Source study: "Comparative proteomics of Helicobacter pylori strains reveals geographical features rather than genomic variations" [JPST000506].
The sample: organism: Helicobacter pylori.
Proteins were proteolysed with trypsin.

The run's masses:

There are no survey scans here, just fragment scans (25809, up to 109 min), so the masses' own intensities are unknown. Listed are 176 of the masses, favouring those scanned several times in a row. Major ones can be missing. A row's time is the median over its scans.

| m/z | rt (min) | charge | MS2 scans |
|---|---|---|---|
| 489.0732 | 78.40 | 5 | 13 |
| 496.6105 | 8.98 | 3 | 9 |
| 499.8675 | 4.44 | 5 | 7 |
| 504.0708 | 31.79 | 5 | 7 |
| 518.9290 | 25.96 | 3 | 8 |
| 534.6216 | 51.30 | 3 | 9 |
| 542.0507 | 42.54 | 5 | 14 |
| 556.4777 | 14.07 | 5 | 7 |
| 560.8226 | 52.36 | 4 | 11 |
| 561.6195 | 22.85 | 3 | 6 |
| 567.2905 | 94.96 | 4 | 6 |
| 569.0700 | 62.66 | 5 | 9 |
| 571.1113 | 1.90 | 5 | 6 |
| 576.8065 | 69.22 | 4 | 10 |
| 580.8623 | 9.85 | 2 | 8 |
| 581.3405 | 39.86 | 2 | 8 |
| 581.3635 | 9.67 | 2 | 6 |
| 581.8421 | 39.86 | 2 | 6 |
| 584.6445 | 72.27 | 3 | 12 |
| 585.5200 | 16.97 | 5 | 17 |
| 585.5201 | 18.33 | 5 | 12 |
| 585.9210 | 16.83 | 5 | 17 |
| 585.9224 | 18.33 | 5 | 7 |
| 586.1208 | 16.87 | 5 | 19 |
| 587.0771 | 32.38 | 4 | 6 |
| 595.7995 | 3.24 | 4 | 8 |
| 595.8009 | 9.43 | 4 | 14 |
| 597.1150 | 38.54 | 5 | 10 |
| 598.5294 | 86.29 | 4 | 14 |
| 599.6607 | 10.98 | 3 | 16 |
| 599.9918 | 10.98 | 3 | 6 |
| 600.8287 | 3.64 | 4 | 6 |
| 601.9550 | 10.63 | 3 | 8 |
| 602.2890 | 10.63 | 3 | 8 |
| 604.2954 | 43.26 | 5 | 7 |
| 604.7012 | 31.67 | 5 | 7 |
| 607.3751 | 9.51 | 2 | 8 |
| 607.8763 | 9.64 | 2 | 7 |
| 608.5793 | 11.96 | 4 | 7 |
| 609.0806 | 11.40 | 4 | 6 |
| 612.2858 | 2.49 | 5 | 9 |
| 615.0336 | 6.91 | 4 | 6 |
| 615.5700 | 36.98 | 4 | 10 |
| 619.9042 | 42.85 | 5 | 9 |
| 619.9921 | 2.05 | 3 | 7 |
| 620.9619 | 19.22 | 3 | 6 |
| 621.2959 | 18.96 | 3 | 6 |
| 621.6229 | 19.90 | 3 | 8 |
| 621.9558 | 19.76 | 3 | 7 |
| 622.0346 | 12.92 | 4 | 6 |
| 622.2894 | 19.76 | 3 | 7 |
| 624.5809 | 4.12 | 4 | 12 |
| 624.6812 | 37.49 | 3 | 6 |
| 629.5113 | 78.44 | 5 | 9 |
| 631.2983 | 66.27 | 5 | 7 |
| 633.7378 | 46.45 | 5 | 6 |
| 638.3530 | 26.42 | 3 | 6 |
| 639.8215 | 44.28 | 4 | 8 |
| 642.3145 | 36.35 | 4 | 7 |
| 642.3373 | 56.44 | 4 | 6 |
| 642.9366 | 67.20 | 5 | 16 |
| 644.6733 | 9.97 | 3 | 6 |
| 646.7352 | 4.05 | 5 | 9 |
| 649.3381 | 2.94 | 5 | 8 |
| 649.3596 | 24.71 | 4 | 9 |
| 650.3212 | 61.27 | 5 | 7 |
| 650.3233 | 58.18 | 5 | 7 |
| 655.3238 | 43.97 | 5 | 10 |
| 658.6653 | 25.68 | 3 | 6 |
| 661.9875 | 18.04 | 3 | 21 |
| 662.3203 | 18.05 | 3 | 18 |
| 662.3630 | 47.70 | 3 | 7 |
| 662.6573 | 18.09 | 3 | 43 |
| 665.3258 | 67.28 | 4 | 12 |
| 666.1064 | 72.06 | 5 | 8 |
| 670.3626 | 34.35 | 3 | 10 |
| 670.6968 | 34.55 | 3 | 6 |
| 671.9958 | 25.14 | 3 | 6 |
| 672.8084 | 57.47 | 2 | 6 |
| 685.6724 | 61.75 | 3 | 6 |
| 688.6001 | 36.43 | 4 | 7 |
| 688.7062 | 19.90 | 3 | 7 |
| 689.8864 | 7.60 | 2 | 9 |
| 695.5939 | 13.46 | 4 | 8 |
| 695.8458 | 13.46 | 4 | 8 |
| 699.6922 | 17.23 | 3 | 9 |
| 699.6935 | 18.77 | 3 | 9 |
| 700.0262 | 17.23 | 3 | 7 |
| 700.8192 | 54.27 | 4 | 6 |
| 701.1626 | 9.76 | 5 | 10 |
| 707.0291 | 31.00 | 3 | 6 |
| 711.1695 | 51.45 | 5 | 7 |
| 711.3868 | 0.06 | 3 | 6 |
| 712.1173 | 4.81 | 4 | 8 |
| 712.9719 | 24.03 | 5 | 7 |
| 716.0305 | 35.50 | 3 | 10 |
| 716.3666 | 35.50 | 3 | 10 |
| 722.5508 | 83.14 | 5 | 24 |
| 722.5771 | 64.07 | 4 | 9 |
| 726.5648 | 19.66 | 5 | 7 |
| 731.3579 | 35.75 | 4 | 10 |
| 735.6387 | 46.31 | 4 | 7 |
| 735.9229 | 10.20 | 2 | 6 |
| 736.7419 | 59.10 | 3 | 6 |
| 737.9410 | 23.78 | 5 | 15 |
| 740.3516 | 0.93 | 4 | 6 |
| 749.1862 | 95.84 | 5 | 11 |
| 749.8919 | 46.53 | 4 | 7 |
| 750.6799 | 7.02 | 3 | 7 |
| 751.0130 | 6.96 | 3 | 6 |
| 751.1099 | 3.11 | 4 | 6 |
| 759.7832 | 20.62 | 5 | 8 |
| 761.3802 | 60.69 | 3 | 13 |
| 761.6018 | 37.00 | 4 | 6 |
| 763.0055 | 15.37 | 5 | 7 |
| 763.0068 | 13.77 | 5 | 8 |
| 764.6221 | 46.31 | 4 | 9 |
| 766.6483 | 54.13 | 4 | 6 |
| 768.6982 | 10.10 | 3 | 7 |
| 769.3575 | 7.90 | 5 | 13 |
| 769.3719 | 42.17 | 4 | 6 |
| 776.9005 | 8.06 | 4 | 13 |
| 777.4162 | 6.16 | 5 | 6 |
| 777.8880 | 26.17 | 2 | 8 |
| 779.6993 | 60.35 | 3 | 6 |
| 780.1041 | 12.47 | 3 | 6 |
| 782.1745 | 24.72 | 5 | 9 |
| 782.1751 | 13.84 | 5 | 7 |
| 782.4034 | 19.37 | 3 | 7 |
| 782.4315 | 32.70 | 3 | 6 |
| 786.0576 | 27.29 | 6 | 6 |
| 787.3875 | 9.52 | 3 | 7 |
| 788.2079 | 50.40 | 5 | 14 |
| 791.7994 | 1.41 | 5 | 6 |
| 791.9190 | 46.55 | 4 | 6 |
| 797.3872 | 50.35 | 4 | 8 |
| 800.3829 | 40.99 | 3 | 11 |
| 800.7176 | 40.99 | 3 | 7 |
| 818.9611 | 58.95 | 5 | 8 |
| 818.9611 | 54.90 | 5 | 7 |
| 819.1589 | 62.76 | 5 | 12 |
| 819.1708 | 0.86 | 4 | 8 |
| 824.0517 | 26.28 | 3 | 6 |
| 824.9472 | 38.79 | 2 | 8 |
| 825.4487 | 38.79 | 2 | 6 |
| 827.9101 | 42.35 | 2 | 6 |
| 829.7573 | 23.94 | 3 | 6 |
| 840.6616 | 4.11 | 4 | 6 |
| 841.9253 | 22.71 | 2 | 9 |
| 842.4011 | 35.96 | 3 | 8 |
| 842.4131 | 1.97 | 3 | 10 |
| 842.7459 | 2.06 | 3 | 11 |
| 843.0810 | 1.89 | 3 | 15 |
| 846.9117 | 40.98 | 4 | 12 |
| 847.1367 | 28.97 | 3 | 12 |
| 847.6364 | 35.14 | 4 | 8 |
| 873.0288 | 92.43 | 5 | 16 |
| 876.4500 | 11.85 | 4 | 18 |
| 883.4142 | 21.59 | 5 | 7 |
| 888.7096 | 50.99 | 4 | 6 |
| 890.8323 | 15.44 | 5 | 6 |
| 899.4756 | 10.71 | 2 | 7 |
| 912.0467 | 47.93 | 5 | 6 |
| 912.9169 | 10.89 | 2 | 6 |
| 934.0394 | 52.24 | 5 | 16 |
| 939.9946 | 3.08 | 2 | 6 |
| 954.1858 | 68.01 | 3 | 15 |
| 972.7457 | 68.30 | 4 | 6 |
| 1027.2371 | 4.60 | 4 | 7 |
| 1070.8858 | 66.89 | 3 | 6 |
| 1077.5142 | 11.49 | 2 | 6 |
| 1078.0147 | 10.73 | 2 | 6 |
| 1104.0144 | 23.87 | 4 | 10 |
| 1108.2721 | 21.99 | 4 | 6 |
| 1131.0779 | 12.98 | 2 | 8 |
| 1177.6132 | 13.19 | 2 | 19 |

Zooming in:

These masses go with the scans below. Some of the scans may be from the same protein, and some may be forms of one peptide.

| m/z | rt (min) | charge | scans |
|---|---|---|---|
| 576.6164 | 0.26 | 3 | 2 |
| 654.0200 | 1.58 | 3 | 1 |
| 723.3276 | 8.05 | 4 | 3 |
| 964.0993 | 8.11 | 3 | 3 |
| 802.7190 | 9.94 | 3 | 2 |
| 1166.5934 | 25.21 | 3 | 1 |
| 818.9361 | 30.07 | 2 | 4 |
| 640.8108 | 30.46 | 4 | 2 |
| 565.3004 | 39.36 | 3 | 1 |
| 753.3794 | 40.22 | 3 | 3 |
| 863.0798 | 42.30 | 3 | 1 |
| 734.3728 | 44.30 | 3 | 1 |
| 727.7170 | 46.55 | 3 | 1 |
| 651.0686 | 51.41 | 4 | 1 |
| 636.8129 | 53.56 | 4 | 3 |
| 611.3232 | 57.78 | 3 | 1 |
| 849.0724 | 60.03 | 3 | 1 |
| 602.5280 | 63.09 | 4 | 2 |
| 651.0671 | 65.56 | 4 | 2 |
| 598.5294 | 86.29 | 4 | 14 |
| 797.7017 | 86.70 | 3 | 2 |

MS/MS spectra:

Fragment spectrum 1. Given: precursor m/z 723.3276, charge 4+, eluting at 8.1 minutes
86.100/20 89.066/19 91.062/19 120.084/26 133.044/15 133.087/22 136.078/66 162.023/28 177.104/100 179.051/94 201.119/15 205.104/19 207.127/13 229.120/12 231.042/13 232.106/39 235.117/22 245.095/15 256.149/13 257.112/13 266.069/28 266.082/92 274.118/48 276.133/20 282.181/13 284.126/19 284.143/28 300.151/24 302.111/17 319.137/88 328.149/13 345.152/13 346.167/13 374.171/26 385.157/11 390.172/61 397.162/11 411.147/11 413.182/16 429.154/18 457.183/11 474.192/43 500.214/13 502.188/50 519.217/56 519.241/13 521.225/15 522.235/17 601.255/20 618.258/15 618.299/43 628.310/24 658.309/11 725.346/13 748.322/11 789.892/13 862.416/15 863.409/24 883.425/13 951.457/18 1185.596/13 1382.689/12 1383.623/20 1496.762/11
Hits:
#1 [+57.0215]-FNAEVFPWESKPHPFEFITTYSC[+57.0215] (40%)
Identified fragments: 86.10 (imm. L/I), 120.08 (imm. F), 133.04 (imm. C(cam)), 136.08 (imm. Y), 177.10 (a1+), 179.05 (y1+), 229.12 (internal-EV), 266.08 (y2+), 284.14 (internal-PW), 302.11 (b2-NH3+), 319.14 (b2+), 374.17 (internal-PFE), 390.17 (b3+), 413.18 (internal-PWE), 429.15 (y3+), 500.21 (internal-PWES), 502.19 (b4-NH3+), 519.22 (b4+), 601.26 (b5-NH3+), 618.30 (b5+), 628.31 (internal-PWESK), 748.32 (b6-NH3+), 862.42 (b7+), 1383.62 (y11-H2O+)

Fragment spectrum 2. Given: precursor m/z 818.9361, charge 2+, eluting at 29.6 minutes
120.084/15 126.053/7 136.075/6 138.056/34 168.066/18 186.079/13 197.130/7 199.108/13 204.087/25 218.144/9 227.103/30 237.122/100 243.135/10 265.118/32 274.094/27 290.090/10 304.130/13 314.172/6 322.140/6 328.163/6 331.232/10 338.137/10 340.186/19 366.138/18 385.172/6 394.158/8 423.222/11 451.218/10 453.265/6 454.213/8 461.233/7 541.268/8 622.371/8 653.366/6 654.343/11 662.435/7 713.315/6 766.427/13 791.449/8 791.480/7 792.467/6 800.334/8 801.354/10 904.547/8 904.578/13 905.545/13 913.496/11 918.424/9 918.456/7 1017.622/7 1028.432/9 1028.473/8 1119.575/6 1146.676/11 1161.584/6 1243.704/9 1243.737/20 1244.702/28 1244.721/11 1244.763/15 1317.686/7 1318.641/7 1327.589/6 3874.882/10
Hits:
#1 TYEPEILEALFIAK (99%)
Identified fragments: 120.08 (imm. F), 136.08 (imm. Y), 237.12 (a2+), 265.12 (b2+), 314.17 (internal-LEA), 331.23 (y3+), 340.19 (internal-PEI), 394.16 (b3+), 622.37 (y11++), 662.44 (y6+), 791.48 (y7+), 904.55 (y8+), 1017.62 (y9+), 1146.68 (y10+), 1243.74 (y11+)
Further peaks fit a co-eluting peptide: SSFFPFTEPSAEVDISC[+57.0215]VFC[+57.0215]K/3 at m/z 818.69, with 322.14 (b3+), 454.21 (y3+), 713.32 (y5+), 1327.59 (b12+)

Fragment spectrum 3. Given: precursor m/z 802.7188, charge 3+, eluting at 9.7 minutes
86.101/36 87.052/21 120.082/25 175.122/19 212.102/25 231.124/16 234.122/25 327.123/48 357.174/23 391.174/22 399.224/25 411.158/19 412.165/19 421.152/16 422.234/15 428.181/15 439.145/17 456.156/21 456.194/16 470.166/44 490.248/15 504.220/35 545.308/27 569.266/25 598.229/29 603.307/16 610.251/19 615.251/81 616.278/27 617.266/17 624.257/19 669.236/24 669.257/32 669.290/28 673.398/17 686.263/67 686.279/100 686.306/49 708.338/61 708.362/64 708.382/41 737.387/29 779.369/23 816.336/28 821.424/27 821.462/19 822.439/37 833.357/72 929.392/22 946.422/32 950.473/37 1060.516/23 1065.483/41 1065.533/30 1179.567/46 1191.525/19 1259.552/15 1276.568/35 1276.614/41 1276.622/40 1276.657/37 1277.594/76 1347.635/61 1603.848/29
Hits:
#1 [-17.0265]-QFNNQAFLIAPNDELYEQIR (50%)
#2 [-17.0265]-QFNNQAFLIAPNDEIYEQIR (50%)
I/L variants: identical fragment masses.
Identified fragments, taking the likeliest candidate: 120.08 (imm. F), 175.12 (y1+), 470.17 (b4-NH3+), 504.22 (internal-FNNQ), 545.31 (y4+), 598.23 (b5-NH3+), 615.25 (b5+), 669.26 (b6-NH3+), 686.28 (b6+), 708.36 (y5+), 816.34 (b7-NH3+), 821.46 (y6+), 833.36 (b7+), 1065.53 (y8+), 1179.57 (y9+), 1276.61 (y10+), 1347.64 (y11+)

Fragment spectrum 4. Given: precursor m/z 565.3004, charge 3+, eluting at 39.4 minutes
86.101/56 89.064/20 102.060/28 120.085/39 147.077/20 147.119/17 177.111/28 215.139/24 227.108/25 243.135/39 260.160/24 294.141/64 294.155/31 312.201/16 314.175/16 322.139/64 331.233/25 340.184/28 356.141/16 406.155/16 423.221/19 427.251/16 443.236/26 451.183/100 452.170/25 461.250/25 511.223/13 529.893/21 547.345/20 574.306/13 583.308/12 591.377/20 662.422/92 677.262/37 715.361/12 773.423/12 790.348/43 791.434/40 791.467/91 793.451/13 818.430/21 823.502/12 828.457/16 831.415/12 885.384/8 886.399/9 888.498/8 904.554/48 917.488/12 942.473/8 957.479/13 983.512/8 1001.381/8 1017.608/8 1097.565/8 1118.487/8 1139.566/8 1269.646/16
Compared with scan 2, the neutral mass is about 57.02 Da heavier. Recurring here: scan 2's y3+, y6+, y7+ and y8+. Moved by the same mass: scan 2's b2+ to 322.14, b3+ to 451.18.
Hits:
#1 [+57.0215]-TYEPEILEALFIAK (65%)
Identified fragments: 294.14 (a2+), 322.14 (b2+), 331.23 (y3+), 340.18 (internal-PEI), 427.25 (internal-ILEA), 451.18 (b3+), 591.38 (y5+), 662.42 (y6+), 790.35 (b6+), 791.47 (y7+), 904.55 (y8+)

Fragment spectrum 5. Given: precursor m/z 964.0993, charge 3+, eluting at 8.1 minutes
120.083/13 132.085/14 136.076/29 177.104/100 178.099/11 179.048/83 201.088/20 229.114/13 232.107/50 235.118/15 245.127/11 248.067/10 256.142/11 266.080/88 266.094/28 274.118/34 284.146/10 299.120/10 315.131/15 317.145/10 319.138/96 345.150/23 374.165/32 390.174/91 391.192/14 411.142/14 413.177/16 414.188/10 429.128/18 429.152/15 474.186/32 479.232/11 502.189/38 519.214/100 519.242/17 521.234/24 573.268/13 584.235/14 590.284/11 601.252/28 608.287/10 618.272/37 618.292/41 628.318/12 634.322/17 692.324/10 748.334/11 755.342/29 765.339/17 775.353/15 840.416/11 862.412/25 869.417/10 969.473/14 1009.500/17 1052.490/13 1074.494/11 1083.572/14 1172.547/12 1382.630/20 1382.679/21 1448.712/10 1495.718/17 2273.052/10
Hits:
#1 [+57.0215]-FNAEVFPWESKPHPFEFITTYSC[+57.0215] (40%)
Identified fragments: 120.08 (imm. F), 136.08 (imm. Y), 177.10 (a1+), 179.05 (y1+), 201.09 (internal-AE), 235.12 (internal-PH), 245.13 (internal-FP), 248.07 (y2-H2O+), 266.08 (y2+), 315.13 (internal-NAE), 319.14 (b2+), 390.17 (b3+), 429.15 (y3+), 502.19 (b4-NH3+), 519.21 (b4+), 601.25 (b5-NH3+), 618.29 (b5+), 634.32 (internal-PFEFI), 748.33 (b6-NH3+), 862.41 (b7+), 1172.55 (b19-NH3++), 2273.05 (y18+)

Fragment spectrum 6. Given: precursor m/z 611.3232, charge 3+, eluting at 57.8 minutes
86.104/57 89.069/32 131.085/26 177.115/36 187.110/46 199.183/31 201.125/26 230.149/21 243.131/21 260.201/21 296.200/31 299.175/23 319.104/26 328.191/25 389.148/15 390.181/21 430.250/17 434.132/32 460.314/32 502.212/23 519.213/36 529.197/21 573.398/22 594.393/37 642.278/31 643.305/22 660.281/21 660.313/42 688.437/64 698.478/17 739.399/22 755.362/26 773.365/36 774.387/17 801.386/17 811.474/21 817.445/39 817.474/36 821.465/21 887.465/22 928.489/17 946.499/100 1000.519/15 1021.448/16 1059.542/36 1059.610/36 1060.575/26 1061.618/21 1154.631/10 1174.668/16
Hits:
#1 SAC[+57.0215]DILLLEEDLSLLK (99%)
Identified fragments: 260.20 (y2+), 319.10 (b3+), 389.15 (internal-C[+57.0215]DI), 434.13 (b4+), 460.31 (y4+), 573.40 (y5+), 660.31 (b6+), 688.44 (y6+), 755.36 (b7-H2O+), 817.47 (y7+), 928.49 (y8-H2O+), 946.50 (y8+), 1059.61 (y9+)

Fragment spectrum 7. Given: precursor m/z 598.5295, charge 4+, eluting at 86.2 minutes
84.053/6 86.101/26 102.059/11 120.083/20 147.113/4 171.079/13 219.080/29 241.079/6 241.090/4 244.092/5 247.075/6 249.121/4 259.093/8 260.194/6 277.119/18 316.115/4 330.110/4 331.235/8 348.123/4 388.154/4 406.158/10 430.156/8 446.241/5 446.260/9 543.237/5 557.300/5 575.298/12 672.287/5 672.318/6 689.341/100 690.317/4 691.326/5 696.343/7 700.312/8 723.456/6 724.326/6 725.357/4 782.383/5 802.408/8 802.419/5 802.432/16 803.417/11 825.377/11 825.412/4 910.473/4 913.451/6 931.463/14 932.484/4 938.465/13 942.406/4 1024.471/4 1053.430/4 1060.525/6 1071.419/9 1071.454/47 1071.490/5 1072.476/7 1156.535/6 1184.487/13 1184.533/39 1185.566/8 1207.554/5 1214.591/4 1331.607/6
Hits:
#1 DMTIAHLC[+57.0215]EIFEEINEDALK (99%)
Identified fragments: 120.08 (imm. F), 147.11 (y1+), 219.08 (a2+), 241.08 (internal-EE-H2O), 244.09 (internal-NE), 247.08 (b2+), 249.12 (internal-FE-CO), 259.09 (internal-EE), 260.19 (y2+), 277.12 (internal-FE), 316.12 (internal-EDA), 330.11 (b3-H2O+), 331.24 (y3+), 348.12 (b3+), 406.16 (internal-FEE), 430.16 (internal-NEDA), 446.26 (y4+), 557.30 (y5-H2O+), 575.30 (y5+), 672.32 (y6-NH3+), 689.34 (y6+), 725.36 (y12++), 782.38 (b7+), 802.43 (y7+), 913.45 (y8-H2O+), 931.46 (y8+), 942.41 (b8+), 1053.43 (b9-H2O+), 1060.53 (y9+), 1071.45 (b9+), 1184.53 (b10+), 1331.61 (b11+)

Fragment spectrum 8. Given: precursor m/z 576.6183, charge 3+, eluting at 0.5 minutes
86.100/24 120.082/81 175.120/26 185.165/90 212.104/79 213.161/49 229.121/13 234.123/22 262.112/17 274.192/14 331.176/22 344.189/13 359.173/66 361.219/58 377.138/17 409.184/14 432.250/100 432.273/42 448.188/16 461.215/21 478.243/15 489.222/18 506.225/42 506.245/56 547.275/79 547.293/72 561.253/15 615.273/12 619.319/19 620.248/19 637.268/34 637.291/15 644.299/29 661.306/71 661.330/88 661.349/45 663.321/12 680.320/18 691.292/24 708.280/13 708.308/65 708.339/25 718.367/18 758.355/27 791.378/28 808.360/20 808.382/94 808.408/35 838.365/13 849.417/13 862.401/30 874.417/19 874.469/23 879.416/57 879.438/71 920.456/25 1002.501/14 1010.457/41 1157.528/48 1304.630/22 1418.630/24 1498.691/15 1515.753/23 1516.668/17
Hits:
#1 LVPNFFMAFNDASVR (99%)
Identified fragments: 120.08 (imm. F), 175.12 (y1+), 185.17 (a2+), 212.10 (internal-PN), 213.16 (b2+), 274.19 (y2+), 344.19 (y3-NH3+), 361.22 (y3+), 409.18 (internal-NFF), 432.25 (y4+), 547.28 (y5+), 644.30 (y6-NH3+), 661.33 (y6+), 758.36 (y13++), 791.38 (y7-NH3+), 808.38 (y7+), 849.42 (b7+), 862.40 (y8-NH3+), 879.44 (y8+), 920.46 (b8+), 1010.46 (y9+), 1157.53 (y10+), 1304.63 (y11+), 1418.63 (y12+), 1498.69 (y13-NH3+)

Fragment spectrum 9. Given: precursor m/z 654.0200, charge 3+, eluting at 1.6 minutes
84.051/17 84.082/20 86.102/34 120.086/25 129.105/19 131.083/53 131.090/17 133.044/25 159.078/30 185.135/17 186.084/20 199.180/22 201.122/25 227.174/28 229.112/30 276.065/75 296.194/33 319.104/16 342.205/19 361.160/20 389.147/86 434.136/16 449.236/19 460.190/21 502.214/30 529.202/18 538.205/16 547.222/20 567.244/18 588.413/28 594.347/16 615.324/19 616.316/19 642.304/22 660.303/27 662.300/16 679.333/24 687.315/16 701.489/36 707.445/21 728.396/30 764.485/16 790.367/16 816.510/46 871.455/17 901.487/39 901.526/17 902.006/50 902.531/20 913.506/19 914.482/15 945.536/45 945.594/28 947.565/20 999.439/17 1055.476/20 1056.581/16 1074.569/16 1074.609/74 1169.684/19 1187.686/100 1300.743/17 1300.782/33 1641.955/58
Relative to scan 6, this peptide measures about 128.09 Da heavier. Recurring here: scan 6's b3+, b4+ and b6+. Shifted by that mass: scan 6's y4+ to 588.41 (y5+ here), y5+ to 701.49 (y6+ here), y6+ to 816.51 (y7+ here), y8+ to 1074.61 (y9+ here), y9+ to 1187.69 (y10+ here).
Hits:
#1 SAC[+57.0215]DILLLEEDLSLLKK (99%)
Identified fragments: 84.08 (imm. K-NH3), 131.08 (a2+), 133.04 (imm. C(cam)), 159.08 (b2+), 319.10 (b3+), 342.21 (internal-DIL), 389.15 (internal-C[+57.0215]DI), 434.14 (b4+), 460.19 (internal-AC[+57.0215]DI), 529.20 (b5-H2O+), 547.22 (b5+), 588.41 (y5+), 594.35 (y10++), 642.30 (b6-H2O+), 660.30 (b6+), 701.49 (y6+), 707.45 (y12++), 816.51 (y7+), 901.49 (y15++), 1056.58 (y9-H2O+), 1074.61 (y9+), 1169.68 (y10-H2O+), 1187.69 (y10+), 1300.78 (y11+), 1641.96 (y14+)

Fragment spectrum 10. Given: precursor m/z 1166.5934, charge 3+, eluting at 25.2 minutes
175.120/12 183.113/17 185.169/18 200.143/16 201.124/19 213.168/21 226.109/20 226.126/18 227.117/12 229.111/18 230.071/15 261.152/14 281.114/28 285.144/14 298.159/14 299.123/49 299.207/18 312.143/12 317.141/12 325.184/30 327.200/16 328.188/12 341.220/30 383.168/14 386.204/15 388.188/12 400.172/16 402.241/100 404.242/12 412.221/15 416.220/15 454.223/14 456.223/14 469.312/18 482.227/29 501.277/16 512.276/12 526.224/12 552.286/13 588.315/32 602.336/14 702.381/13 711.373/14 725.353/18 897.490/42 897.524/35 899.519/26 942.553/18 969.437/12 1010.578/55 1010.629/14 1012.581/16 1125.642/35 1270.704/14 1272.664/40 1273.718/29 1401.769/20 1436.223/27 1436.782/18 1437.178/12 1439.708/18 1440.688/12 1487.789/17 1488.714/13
Hits:
#1 IVAGVGMPQVSAIDNC[+57.0215]VEVASKFDIPVIADGGIR (60%)
Identified fragments: 175.12 (y1+), 185.17 (a2+), 341.22 (b4+), 402.24 (y4+), 588.32 (y6+), 897.52 (y9+), 1125.64 (y11+)

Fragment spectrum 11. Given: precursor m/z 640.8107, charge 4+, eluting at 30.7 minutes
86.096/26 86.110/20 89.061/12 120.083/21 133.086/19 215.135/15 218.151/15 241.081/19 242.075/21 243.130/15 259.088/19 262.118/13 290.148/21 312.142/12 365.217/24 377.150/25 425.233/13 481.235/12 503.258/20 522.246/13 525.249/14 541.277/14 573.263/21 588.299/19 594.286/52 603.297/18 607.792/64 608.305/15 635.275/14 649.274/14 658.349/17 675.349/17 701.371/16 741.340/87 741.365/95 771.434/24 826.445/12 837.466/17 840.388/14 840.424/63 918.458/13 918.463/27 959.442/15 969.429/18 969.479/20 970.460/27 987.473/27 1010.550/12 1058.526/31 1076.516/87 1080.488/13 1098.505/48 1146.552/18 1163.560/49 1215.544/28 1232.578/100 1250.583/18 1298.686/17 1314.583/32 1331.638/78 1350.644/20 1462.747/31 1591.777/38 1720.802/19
Hits:
#1 AQLHHAIM[+15.9949]SASSVIEEVFNDFAK (80%)
#2 AQLHHAIMSSSSVIEEVFNDFAK (20%)
Another sequence also explains some of the peaks.
Identified fragments, taking the likeliest candidate: 86.10 (imm. L/I), 120.08 (imm. F), 218.15 (y2+), 262.12 (internal-FN), 365.22 (y3+), 503.26 (b9++), 594.29 (y5+), 658.35 (b6+), 741.37 (y6+), 771.43 (b7+), 840.42 (y7+), 918.46 (b8+), 969.48 (y8+), 987.47 (y18++), 1058.53 (b10-H2O+), 1076.52 (b10+), 1080.49 (y9-H2O+), 1098.51 (y9+), 1146.55 (b11-NH3+), 1163.56 (b11+), 1232.58 (b12-H2O+), 1250.58 (b12+), 1331.64 (b13-H2O+), 1462.75 (b14+), 1591.78 (b15+), 1720.80 (b16+)

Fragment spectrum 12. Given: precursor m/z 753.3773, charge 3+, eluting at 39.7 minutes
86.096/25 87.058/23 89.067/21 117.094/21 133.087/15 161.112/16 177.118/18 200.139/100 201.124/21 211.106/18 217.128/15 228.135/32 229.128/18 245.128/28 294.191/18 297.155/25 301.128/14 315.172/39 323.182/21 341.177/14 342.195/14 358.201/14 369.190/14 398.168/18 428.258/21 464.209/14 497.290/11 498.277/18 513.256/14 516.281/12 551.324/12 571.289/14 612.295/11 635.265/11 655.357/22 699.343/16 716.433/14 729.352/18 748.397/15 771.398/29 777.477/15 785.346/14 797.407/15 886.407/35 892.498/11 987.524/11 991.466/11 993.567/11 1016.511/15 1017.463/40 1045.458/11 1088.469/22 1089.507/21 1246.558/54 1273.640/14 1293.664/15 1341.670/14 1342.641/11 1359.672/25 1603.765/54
Hits:
#1 NISLNIPFISAAMDTVTEH[+57.0215]K (35%)
Identified fragments: 86.10 (imm. L/I), 200.14 (a2+), 201.12 (internal-IS), 211.11 (b2-NH3+), 228.14 (b2+), 245.13 (internal-PF), 297.16 (b3-H2O+), 315.17 (b3+), 323.18 (y2-H2O+), 428.26 (b4+), 516.28 (internal-PFISA), 571.29 (y4+), 771.40 (y6+), 1017.46 (y8+), 1246.56 (y11+), 1341.67 (y12-H2O+), 1342.64 (y12-NH3+), 1359.67 (y12+), 1603.77 (y14+)

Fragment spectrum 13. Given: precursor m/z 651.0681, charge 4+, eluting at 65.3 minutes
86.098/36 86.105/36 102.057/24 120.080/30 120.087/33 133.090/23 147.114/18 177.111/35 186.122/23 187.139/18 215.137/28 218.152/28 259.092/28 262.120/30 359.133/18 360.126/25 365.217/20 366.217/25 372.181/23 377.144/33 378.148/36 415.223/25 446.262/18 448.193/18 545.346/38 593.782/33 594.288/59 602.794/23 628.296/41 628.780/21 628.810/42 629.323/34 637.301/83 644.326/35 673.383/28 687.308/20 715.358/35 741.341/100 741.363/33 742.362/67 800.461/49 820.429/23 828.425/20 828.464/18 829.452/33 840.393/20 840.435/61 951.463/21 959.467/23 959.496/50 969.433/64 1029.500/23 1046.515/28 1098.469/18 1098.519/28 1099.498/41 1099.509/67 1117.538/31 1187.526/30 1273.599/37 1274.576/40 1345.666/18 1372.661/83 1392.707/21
Hits:
#1 [+57.0215]-AQLHHAIMSASSVIEEVFNDFAK (55%)
#2 AQLHH[+57.0215]AIMSASSVIEEVFNDFAK (10%)
#3 AQLH[+57.0215]HAIMSASSVIEEVFNDFAK (10%)
The site of the modification is ambiguous.
Identified fragments, taking the likeliest candidate: 86.10 (imm. L/I), 120.08 (imm. F), 147.11 (y1+), 218.15 (y2+), 365.22 (y3+), 377.14 (internal-FND), 593.78 (b11-H2O++), 594.29 (y5+), 602.79 (b11++), 637.30 (b12-H2O++), 644.33 (b5+), 715.36 (b6+), 741.36 (y6+), 840.44 (y7+), 951.46 (y8-H2O+), 959.50 (b8+), 1029.50 (b9-NH3+), 1046.52 (b9+), 1098.52 (y9+), 1117.54 (b10+), 1273.60 (b12-H2O+), 1274.58 (b12-NH3+), 1372.66 (b13-H2O+)

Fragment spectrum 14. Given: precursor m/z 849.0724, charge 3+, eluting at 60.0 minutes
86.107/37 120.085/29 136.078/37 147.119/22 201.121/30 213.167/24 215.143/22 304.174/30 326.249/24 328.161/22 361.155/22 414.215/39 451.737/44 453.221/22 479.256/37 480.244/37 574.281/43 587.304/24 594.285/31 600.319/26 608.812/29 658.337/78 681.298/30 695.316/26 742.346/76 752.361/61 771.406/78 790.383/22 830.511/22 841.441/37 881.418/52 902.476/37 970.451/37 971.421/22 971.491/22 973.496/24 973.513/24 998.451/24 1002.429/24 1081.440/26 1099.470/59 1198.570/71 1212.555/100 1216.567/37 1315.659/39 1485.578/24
Hits:
#1 AQLHHAIMSASSVIEEVFN[+0.9840]DFAK (80%)
Identified fragments: 201.12 (y2-NH3+), 451.74 (b8++), 480.24 (y4+), 574.28 (b11++), 587.30 (b5+), 658.34 (b6+), 742.35 (y6+), 902.48 (b8+), 970.45 (y8+), 971.49 (b9-H2O+), 1212.56 (y10+), 1216.57 (b12-H2O+), 1315.66 (b13-H2O+)

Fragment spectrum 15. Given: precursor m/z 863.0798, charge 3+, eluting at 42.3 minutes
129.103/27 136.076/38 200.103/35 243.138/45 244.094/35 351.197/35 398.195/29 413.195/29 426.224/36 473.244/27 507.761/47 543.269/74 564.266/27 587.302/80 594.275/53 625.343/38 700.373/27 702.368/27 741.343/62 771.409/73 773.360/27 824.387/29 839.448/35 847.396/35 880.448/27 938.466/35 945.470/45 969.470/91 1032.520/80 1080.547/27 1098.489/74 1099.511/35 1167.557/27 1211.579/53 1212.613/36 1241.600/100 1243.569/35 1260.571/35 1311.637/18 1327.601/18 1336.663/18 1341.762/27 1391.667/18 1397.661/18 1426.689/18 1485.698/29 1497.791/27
Hits:
#1 AQLHHAIM[+15.9949]NASSVIEEVFNDFAK (90%)
Identified fragments: 129.10 (y1-H2O+), 200.10 (b2+), 507.76 (b9-H2O++), 543.27 (b10-H2O++), 587.30 (b5+), 741.34 (y6+), 969.47 (y8+), 1032.52 (b9+), 1098.49 (y9+), 1211.58 (y10+), 1260.57 (b12-NH3+)

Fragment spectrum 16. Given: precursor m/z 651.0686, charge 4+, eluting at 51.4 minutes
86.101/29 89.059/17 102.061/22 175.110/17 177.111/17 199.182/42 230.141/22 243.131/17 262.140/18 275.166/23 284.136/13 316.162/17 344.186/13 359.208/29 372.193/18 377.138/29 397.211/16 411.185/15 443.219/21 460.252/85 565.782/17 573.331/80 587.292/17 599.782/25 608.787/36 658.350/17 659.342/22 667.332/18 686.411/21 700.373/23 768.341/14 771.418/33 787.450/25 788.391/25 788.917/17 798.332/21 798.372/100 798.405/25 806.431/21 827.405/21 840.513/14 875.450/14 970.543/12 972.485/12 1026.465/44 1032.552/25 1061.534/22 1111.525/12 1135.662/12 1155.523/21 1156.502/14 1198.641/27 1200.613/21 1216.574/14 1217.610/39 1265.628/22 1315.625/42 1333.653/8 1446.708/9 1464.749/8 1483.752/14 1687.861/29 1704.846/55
Hits:
#1 AQLHHAIMSASSVIEEVFNDFAK[+57.0215] (30%)
#2 AQLHHAIMSASSVIEEVFND[+57.0215]FAK (5%)
The site of the modification is ambiguous.
Identified fragments, taking the likeliest candidate: 275.17 (y2+), 443.22 (b8-NH3++), 565.78 (b11-NH3++), 587.29 (b5+), 608.79 (b12-H2O++), 658.35 (b6+), 667.33 (b13++), 771.42 (b7+), 788.39 (b15++), 798.37 (y6+), 972.49 (y17++), 1026.47 (y8+), 1155.52 (y9+), 1216.57 (b12-H2O+), 1265.63 (y22++), 1315.63 (b13-H2O+), 1333.65 (b13+), 1704.85 (b16+)

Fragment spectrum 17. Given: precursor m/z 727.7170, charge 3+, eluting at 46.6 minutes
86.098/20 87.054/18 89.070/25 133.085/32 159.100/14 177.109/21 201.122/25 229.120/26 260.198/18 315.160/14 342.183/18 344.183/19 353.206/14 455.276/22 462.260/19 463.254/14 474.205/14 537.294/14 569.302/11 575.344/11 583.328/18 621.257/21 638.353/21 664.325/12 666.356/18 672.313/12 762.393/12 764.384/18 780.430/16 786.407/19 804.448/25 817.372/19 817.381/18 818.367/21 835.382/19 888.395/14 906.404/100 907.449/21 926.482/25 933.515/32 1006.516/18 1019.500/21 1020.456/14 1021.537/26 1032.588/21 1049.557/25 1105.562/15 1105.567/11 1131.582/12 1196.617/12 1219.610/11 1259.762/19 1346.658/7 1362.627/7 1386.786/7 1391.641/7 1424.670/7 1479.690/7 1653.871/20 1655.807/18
Hits: unknown

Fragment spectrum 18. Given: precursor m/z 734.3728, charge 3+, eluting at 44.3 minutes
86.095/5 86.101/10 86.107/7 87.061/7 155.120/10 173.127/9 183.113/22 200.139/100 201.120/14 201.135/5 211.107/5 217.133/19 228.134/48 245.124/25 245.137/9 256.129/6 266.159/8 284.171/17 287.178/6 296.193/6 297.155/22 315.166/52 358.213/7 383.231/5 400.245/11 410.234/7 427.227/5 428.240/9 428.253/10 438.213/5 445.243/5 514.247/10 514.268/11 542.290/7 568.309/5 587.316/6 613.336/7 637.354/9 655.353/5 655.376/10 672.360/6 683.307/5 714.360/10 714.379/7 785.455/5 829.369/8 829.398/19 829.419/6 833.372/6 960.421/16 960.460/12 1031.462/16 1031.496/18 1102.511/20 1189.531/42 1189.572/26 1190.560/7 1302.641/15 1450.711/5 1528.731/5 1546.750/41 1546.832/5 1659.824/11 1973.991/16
Hits:
#1 NISLNIPFISAAMDTVTEHK (99%)
Identified fragments: 86.10 (imm. L/I), 200.14 (a2+), 211.11 (b2-NH3+), 228.13 (b2+), 266.16 (y2-H2O+), 284.17 (y2+), 297.16 (b3-H2O+), 315.17 (b3+), 358.21 (internal-IPF), 410.23 (b4-H2O+), 428.25 (b4+), 445.24 (internal-PFIS), 514.27 (y4+), 542.29 (b5+), 587.32 (internal-PFISAA), 613.34 (y5+), 655.38 (b6+), 714.38 (y6+), 829.40 (y7+), 960.46 (y8+), 1031.50 (y9+), 1102.51 (y10+), 1189.57 (y11+), 1302.64 (y12+), 1528.73 (y14-H2O+), 1546.75 (y14+), 1659.82 (y15+), 1973.99 (y18+)

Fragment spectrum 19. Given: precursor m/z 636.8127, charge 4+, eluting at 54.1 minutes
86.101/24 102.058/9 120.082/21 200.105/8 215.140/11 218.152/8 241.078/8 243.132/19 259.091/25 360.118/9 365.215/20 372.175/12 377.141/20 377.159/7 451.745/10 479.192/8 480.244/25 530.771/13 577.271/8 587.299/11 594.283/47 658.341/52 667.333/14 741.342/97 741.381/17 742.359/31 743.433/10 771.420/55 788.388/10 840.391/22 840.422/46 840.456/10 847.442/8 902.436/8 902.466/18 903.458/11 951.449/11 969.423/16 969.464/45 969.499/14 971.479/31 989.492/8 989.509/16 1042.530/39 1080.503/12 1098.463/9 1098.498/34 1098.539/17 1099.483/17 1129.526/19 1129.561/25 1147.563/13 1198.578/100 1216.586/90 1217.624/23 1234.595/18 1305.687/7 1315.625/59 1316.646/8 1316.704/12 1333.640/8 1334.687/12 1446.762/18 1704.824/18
Hits:
#1 AQLHHAIMSASSVIEEVFNDFAK (99%)
Identified fragments: 120.08 (imm. F), 200.11 (b2+), 215.14 (internal-IE-CO), 218.15 (y2+), 243.13 (internal-IE), 259.09 (internal-EE), 365.22 (y3+), 372.18 (internal-IEE), 377.14 (internal-FND), 451.75 (b8++), 480.24 (y4+), 530.77 (b10++), 577.27 (y5-NH3+), 587.30 (b5+), 594.28 (y5+), 658.34 (b6+), 667.33 (b13++), 741.34 (y6+), 743.43 (a7+), 771.42 (b7+), 788.39 (b15++), 840.42 (y7+), 902.47 (b8+), 951.45 (y8-H2O+), 969.46 (y8+), 971.48 (b9-H2O+), 989.49 (b9+), 1042.53 (b10-H2O+), 1080.50 (y9-H2O+), 1098.50 (y9+), 1129.56 (b11-H2O+), 1147.56 (b11+), 1216.59 (b12-H2O+), 1234.60 (b12+), 1316.65 (b13-NH3+), 1446.76 (b14+), 1704.82 (b16+)

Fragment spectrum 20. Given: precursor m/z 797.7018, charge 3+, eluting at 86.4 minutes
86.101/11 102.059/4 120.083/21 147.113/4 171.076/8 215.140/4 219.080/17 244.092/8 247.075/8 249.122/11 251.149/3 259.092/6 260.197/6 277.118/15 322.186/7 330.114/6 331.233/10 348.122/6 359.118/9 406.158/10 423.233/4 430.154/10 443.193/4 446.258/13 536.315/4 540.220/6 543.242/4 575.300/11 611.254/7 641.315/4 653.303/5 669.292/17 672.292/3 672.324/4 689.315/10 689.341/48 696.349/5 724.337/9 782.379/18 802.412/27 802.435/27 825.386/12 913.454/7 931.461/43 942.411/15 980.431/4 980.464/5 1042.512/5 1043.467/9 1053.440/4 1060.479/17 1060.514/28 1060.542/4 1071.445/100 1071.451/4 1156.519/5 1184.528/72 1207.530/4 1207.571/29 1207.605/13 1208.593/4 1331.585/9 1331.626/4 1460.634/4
The same neutral mass as scan 7, in a different charge state and at about the same time. Recurring here: that scan's y2+, y3+, y4+, y5+, y6+, y7+, y8+ and y9+.
Hits:
#1 DMTIAHLC[+57.0215]EIFEEINEDALK (99%)
Identified fragments: 120.08 (imm. F), 147.11 (y1+), 219.08 (a2+), 244.09 (internal-NE), 247.08 (b2+), 249.12 (internal-FE-CO), 251.15 (internal-HL), 259.09 (internal-EE), 260.20 (y2+), 277.12 (internal-FE), 322.19 (internal-IAH), 330.11 (b3-H2O+), 331.23 (y3+), 348.12 (b3+), 359.12 (internal-NED), 406.16 (internal-FEE), 423.23 (internal-TIAH), 430.15 (internal-NEDA), 443.19 (b4-H2O+), 446.26 (y4+), 540.22 (internal-HLC[+57.0215]E), 575.30 (y5+), 669.29 (b6+), 672.32 (y6-NH3+), 689.34 (y6+), 782.38 (b7+), 802.44 (y7+), 913.45 (y8-H2O+), 931.46 (y8+), 942.41 (b8+), 1042.51 (y9-H2O+), 1043.47 (y9-NH3+), 1053.44 (b9-H2O+), 1060.51 (y9+), 1071.45 (b9+), 1184.53 (b10+), 1207.57 (y10+), 1331.63 (b11+), 1460.63 (b12+)

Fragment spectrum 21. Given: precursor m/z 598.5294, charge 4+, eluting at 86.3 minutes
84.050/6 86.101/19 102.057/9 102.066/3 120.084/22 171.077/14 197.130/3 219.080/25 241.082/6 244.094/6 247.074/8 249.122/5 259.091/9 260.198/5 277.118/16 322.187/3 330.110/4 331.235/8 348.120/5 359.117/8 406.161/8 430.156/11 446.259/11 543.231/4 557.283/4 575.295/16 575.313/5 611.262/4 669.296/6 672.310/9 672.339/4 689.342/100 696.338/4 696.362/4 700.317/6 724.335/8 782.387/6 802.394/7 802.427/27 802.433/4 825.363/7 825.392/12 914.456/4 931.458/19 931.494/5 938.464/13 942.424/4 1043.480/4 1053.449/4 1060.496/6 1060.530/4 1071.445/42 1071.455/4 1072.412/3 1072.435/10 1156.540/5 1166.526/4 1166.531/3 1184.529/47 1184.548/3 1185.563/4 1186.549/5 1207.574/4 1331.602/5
Same precursor as scan 7 and at about the same time. The peaks in common include that scan's y2+, y3+, y4+, y5+, y6+, y7+, y8+ and y9+.
Hits:
#1 DMTIAHLC[+57.0215]EIFEEINEDALK (99%)
Identified fragments: 219.08 (a2+), 241.08 (internal-EE-H2O), 244.09 (internal-NE), 247.07 (b2+), 249.12 (internal-FE-CO), 259.09 (internal-EE), 260.20 (y2+), 277.12 (internal-FE), 322.19 (internal-IAH), 330.11 (b3-H2O+), 331.24 (y3+), 348.12 (b3+), 359.12 (internal-NED), 406.16 (internal-FEE), 430.16 (internal-NEDA), 446.26 (y4+), 557.28 (y5-H2O+), 575.30 (y5+), 669.30 (b6+), 672.31 (y6-NH3+), 689.34 (y6+), 782.39 (b7+), 802.43 (y7+), 914.46 (y8-NH3+), 931.46 (y8+), 942.42 (b8+), 1043.48 (y9-NH3+), 1053.45 (b9-H2O+), 1060.53 (y9+), 1071.46 (b9+), 1156.54 (a10+), 1166.53 (b10-H2O+), 1184.55 (b10+), 1207.57 (y10+), 1331.60 (b11+)

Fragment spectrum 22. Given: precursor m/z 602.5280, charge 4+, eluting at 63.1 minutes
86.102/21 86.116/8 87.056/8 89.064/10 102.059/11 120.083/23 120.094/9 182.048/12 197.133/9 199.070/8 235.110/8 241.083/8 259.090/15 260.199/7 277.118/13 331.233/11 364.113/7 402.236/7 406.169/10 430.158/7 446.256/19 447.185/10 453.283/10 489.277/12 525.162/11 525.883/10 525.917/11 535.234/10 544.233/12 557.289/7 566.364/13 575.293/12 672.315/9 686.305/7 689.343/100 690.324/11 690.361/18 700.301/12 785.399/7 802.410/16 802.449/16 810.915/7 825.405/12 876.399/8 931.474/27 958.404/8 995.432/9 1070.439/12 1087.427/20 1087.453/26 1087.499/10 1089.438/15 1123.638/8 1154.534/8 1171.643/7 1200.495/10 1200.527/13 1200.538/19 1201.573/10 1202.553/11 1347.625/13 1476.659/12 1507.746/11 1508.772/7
Compared with scan 7, the neutral mass is about 15.99 Da heavier. Recurring here: that scan's y2+, y3+, y4+, y5+, y6+ and y8+. Moved by the same mass: scan 7's b3+ to 364.11, b8+ to 958.40, b9+ to 1087.45, b10+ to 1200.54, b11+ to 1347.63.
Hits:
#1 DM[+15.9949]TIAHLC[+57.0215]EIFEEINEDALK (99%)
Identified fragments: 87.06 (imm. N), 120.08 (imm. F), 199.07 (b2-CH4SO+), 260.20 (y2+), 331.23 (y3+), 364.11 (b3+), 430.16 (internal-NEDA), 446.26 (y4+), 535.23 (b9-H2O++), 544.23 (b9++), 557.29 (y5-H2O+), 575.29 (y5+), 672.32 (y6-NH3+), 689.34 (y6+), 785.40 (y7-NH3+), 931.47 (y8+), 958.40 (b8+), 1087.45 (b9+), 1200.54 (b10+), 1347.63 (b11+), 1476.66 (b12+)

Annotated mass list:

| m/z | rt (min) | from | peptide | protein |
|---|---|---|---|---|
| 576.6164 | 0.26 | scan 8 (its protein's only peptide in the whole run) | LVPNFFMAFNDASVR | Valyl-tRNA synthetase (A0AB74KM81) (rests on one peptide) |
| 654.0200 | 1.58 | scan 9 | SAC[+57.0215]DILLLEEDLSLLKK | Copper-transporting ATPase (A0A2T6VV17) |
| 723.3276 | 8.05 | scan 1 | [+57.0215]-FNAEVFPWESKPHPFEFITTYSC[+57.0215] (only a guess) | glnA, if the peptide is right |
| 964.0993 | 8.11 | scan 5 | [+57.0215]-FNAEVFPWESKPHPFEFITTYSC[+57.0215] (only a guess) | glnA, if the peptide is right |
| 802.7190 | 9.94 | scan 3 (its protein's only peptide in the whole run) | [-17.0265]-QFNNQAFLIAPNDELYEQIR (I or L uncertain) | pgbA (rests on one peptide) |
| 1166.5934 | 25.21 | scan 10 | IVAGVGMPQVSAIDNC[+57.0215]VEVASKFDIPVIADGGIR (uncertain) | guaB, if the peptide is right |
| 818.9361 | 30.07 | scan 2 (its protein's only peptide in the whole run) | TYEPEILEALFIAK | pdxJ (rests on one peptide) |
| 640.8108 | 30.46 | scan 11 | AQLHHAIM[+15.9949]SASSVIEEVFNDFAK (uncertain) | 2-oxoacid:ferredoxin oxidoreductase subunit alpha (A0ABD7CCW7), if the peptide is right |
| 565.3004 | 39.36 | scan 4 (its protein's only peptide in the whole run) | [+57.0215]-TYEPEILEALFIAK (uncertain) | pdxJ, if the peptide is right (rests on one peptide) |
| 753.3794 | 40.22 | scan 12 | NISLNIPFISAAMDTVTEH[+57.0215]K (only a guess) | a variant or close relative of guaB, if the peptide is right |
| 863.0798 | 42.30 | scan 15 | AQLHHAIM[+15.9949]NASSVIEEVFNDFAK | a variant or close relative of 2-oxoacid:ferredoxin oxidoreductase subunit alpha (A0ABD7CCW7) |
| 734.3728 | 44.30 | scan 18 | NISLNIPFISAAMDTVTEHK | a variant or close relative of guaB |
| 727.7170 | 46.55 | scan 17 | unassigned | - |
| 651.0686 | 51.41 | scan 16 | AQLHHAIMSASSVIEEVFNDFAK[+57.0215] (only a guess) | 2-oxoacid:ferredoxin oxidoreductase subunit alpha (A0ABD7CCW7), if the peptide is right |
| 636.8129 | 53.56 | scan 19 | AQLHHAIMSASSVIEEVFNDFAK | 2-oxoacid:ferredoxin oxidoreductase subunit alpha (A0ABD7CCW7) |
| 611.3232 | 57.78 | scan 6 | SAC[+57.0215]DILLLEEDLSLLK | Copper-transporting ATPase (A0A2T6VV17) |
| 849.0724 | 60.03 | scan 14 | AQLHHAIMSASSVIEEVFN[+0.9840]DFAK (uncertain) | 2-oxoacid:ferredoxin oxidoreductase subunit alpha (A0ABD7CCW7), if the peptide is right |
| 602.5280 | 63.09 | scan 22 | DM[+15.9949]TIAHLC[+57.0215]EIFEEINEDALK | 2-oxoacid:ferredoxin oxidoreductase subunit alpha (A0ABD7CCW7) |
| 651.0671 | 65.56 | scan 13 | [+57.0215]-AQLHHAIMSASSVIEEVFNDFAK (uncertain) | 2-oxoacid:ferredoxin oxidoreductase subunit alpha (A0ABD7CCW7), if the peptide is right |
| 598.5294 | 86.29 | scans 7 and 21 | DMTIAHLC[+57.0215]EIFEEINEDALK | 2-oxoacid:ferredoxin oxidoreductase subunit alpha (A0ABD7CCW7) |
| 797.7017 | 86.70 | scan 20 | DMTIAHLC[+57.0215]EIFEEINEDALK | 2-oxoacid:ferredoxin oxidoreductase subunit alpha (A0ABD7CCW7) |

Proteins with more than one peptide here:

- Scans 6 and 9: 2 peptides of Copper-transporting ATPase (C2R72_01265, A0A2T6VV17). These scans cover residues 711-727 of its 788 residues.
- Scans 7, 15, 19, 20, 21 and 22: 3 peptides of 2-oxoacid:ferredoxin oxidoreductase subunit alpha (HGK51_05280, A0ABD7CCW7) or of its close relatives. Scans 11, 13, 14 and 16 may belong here too.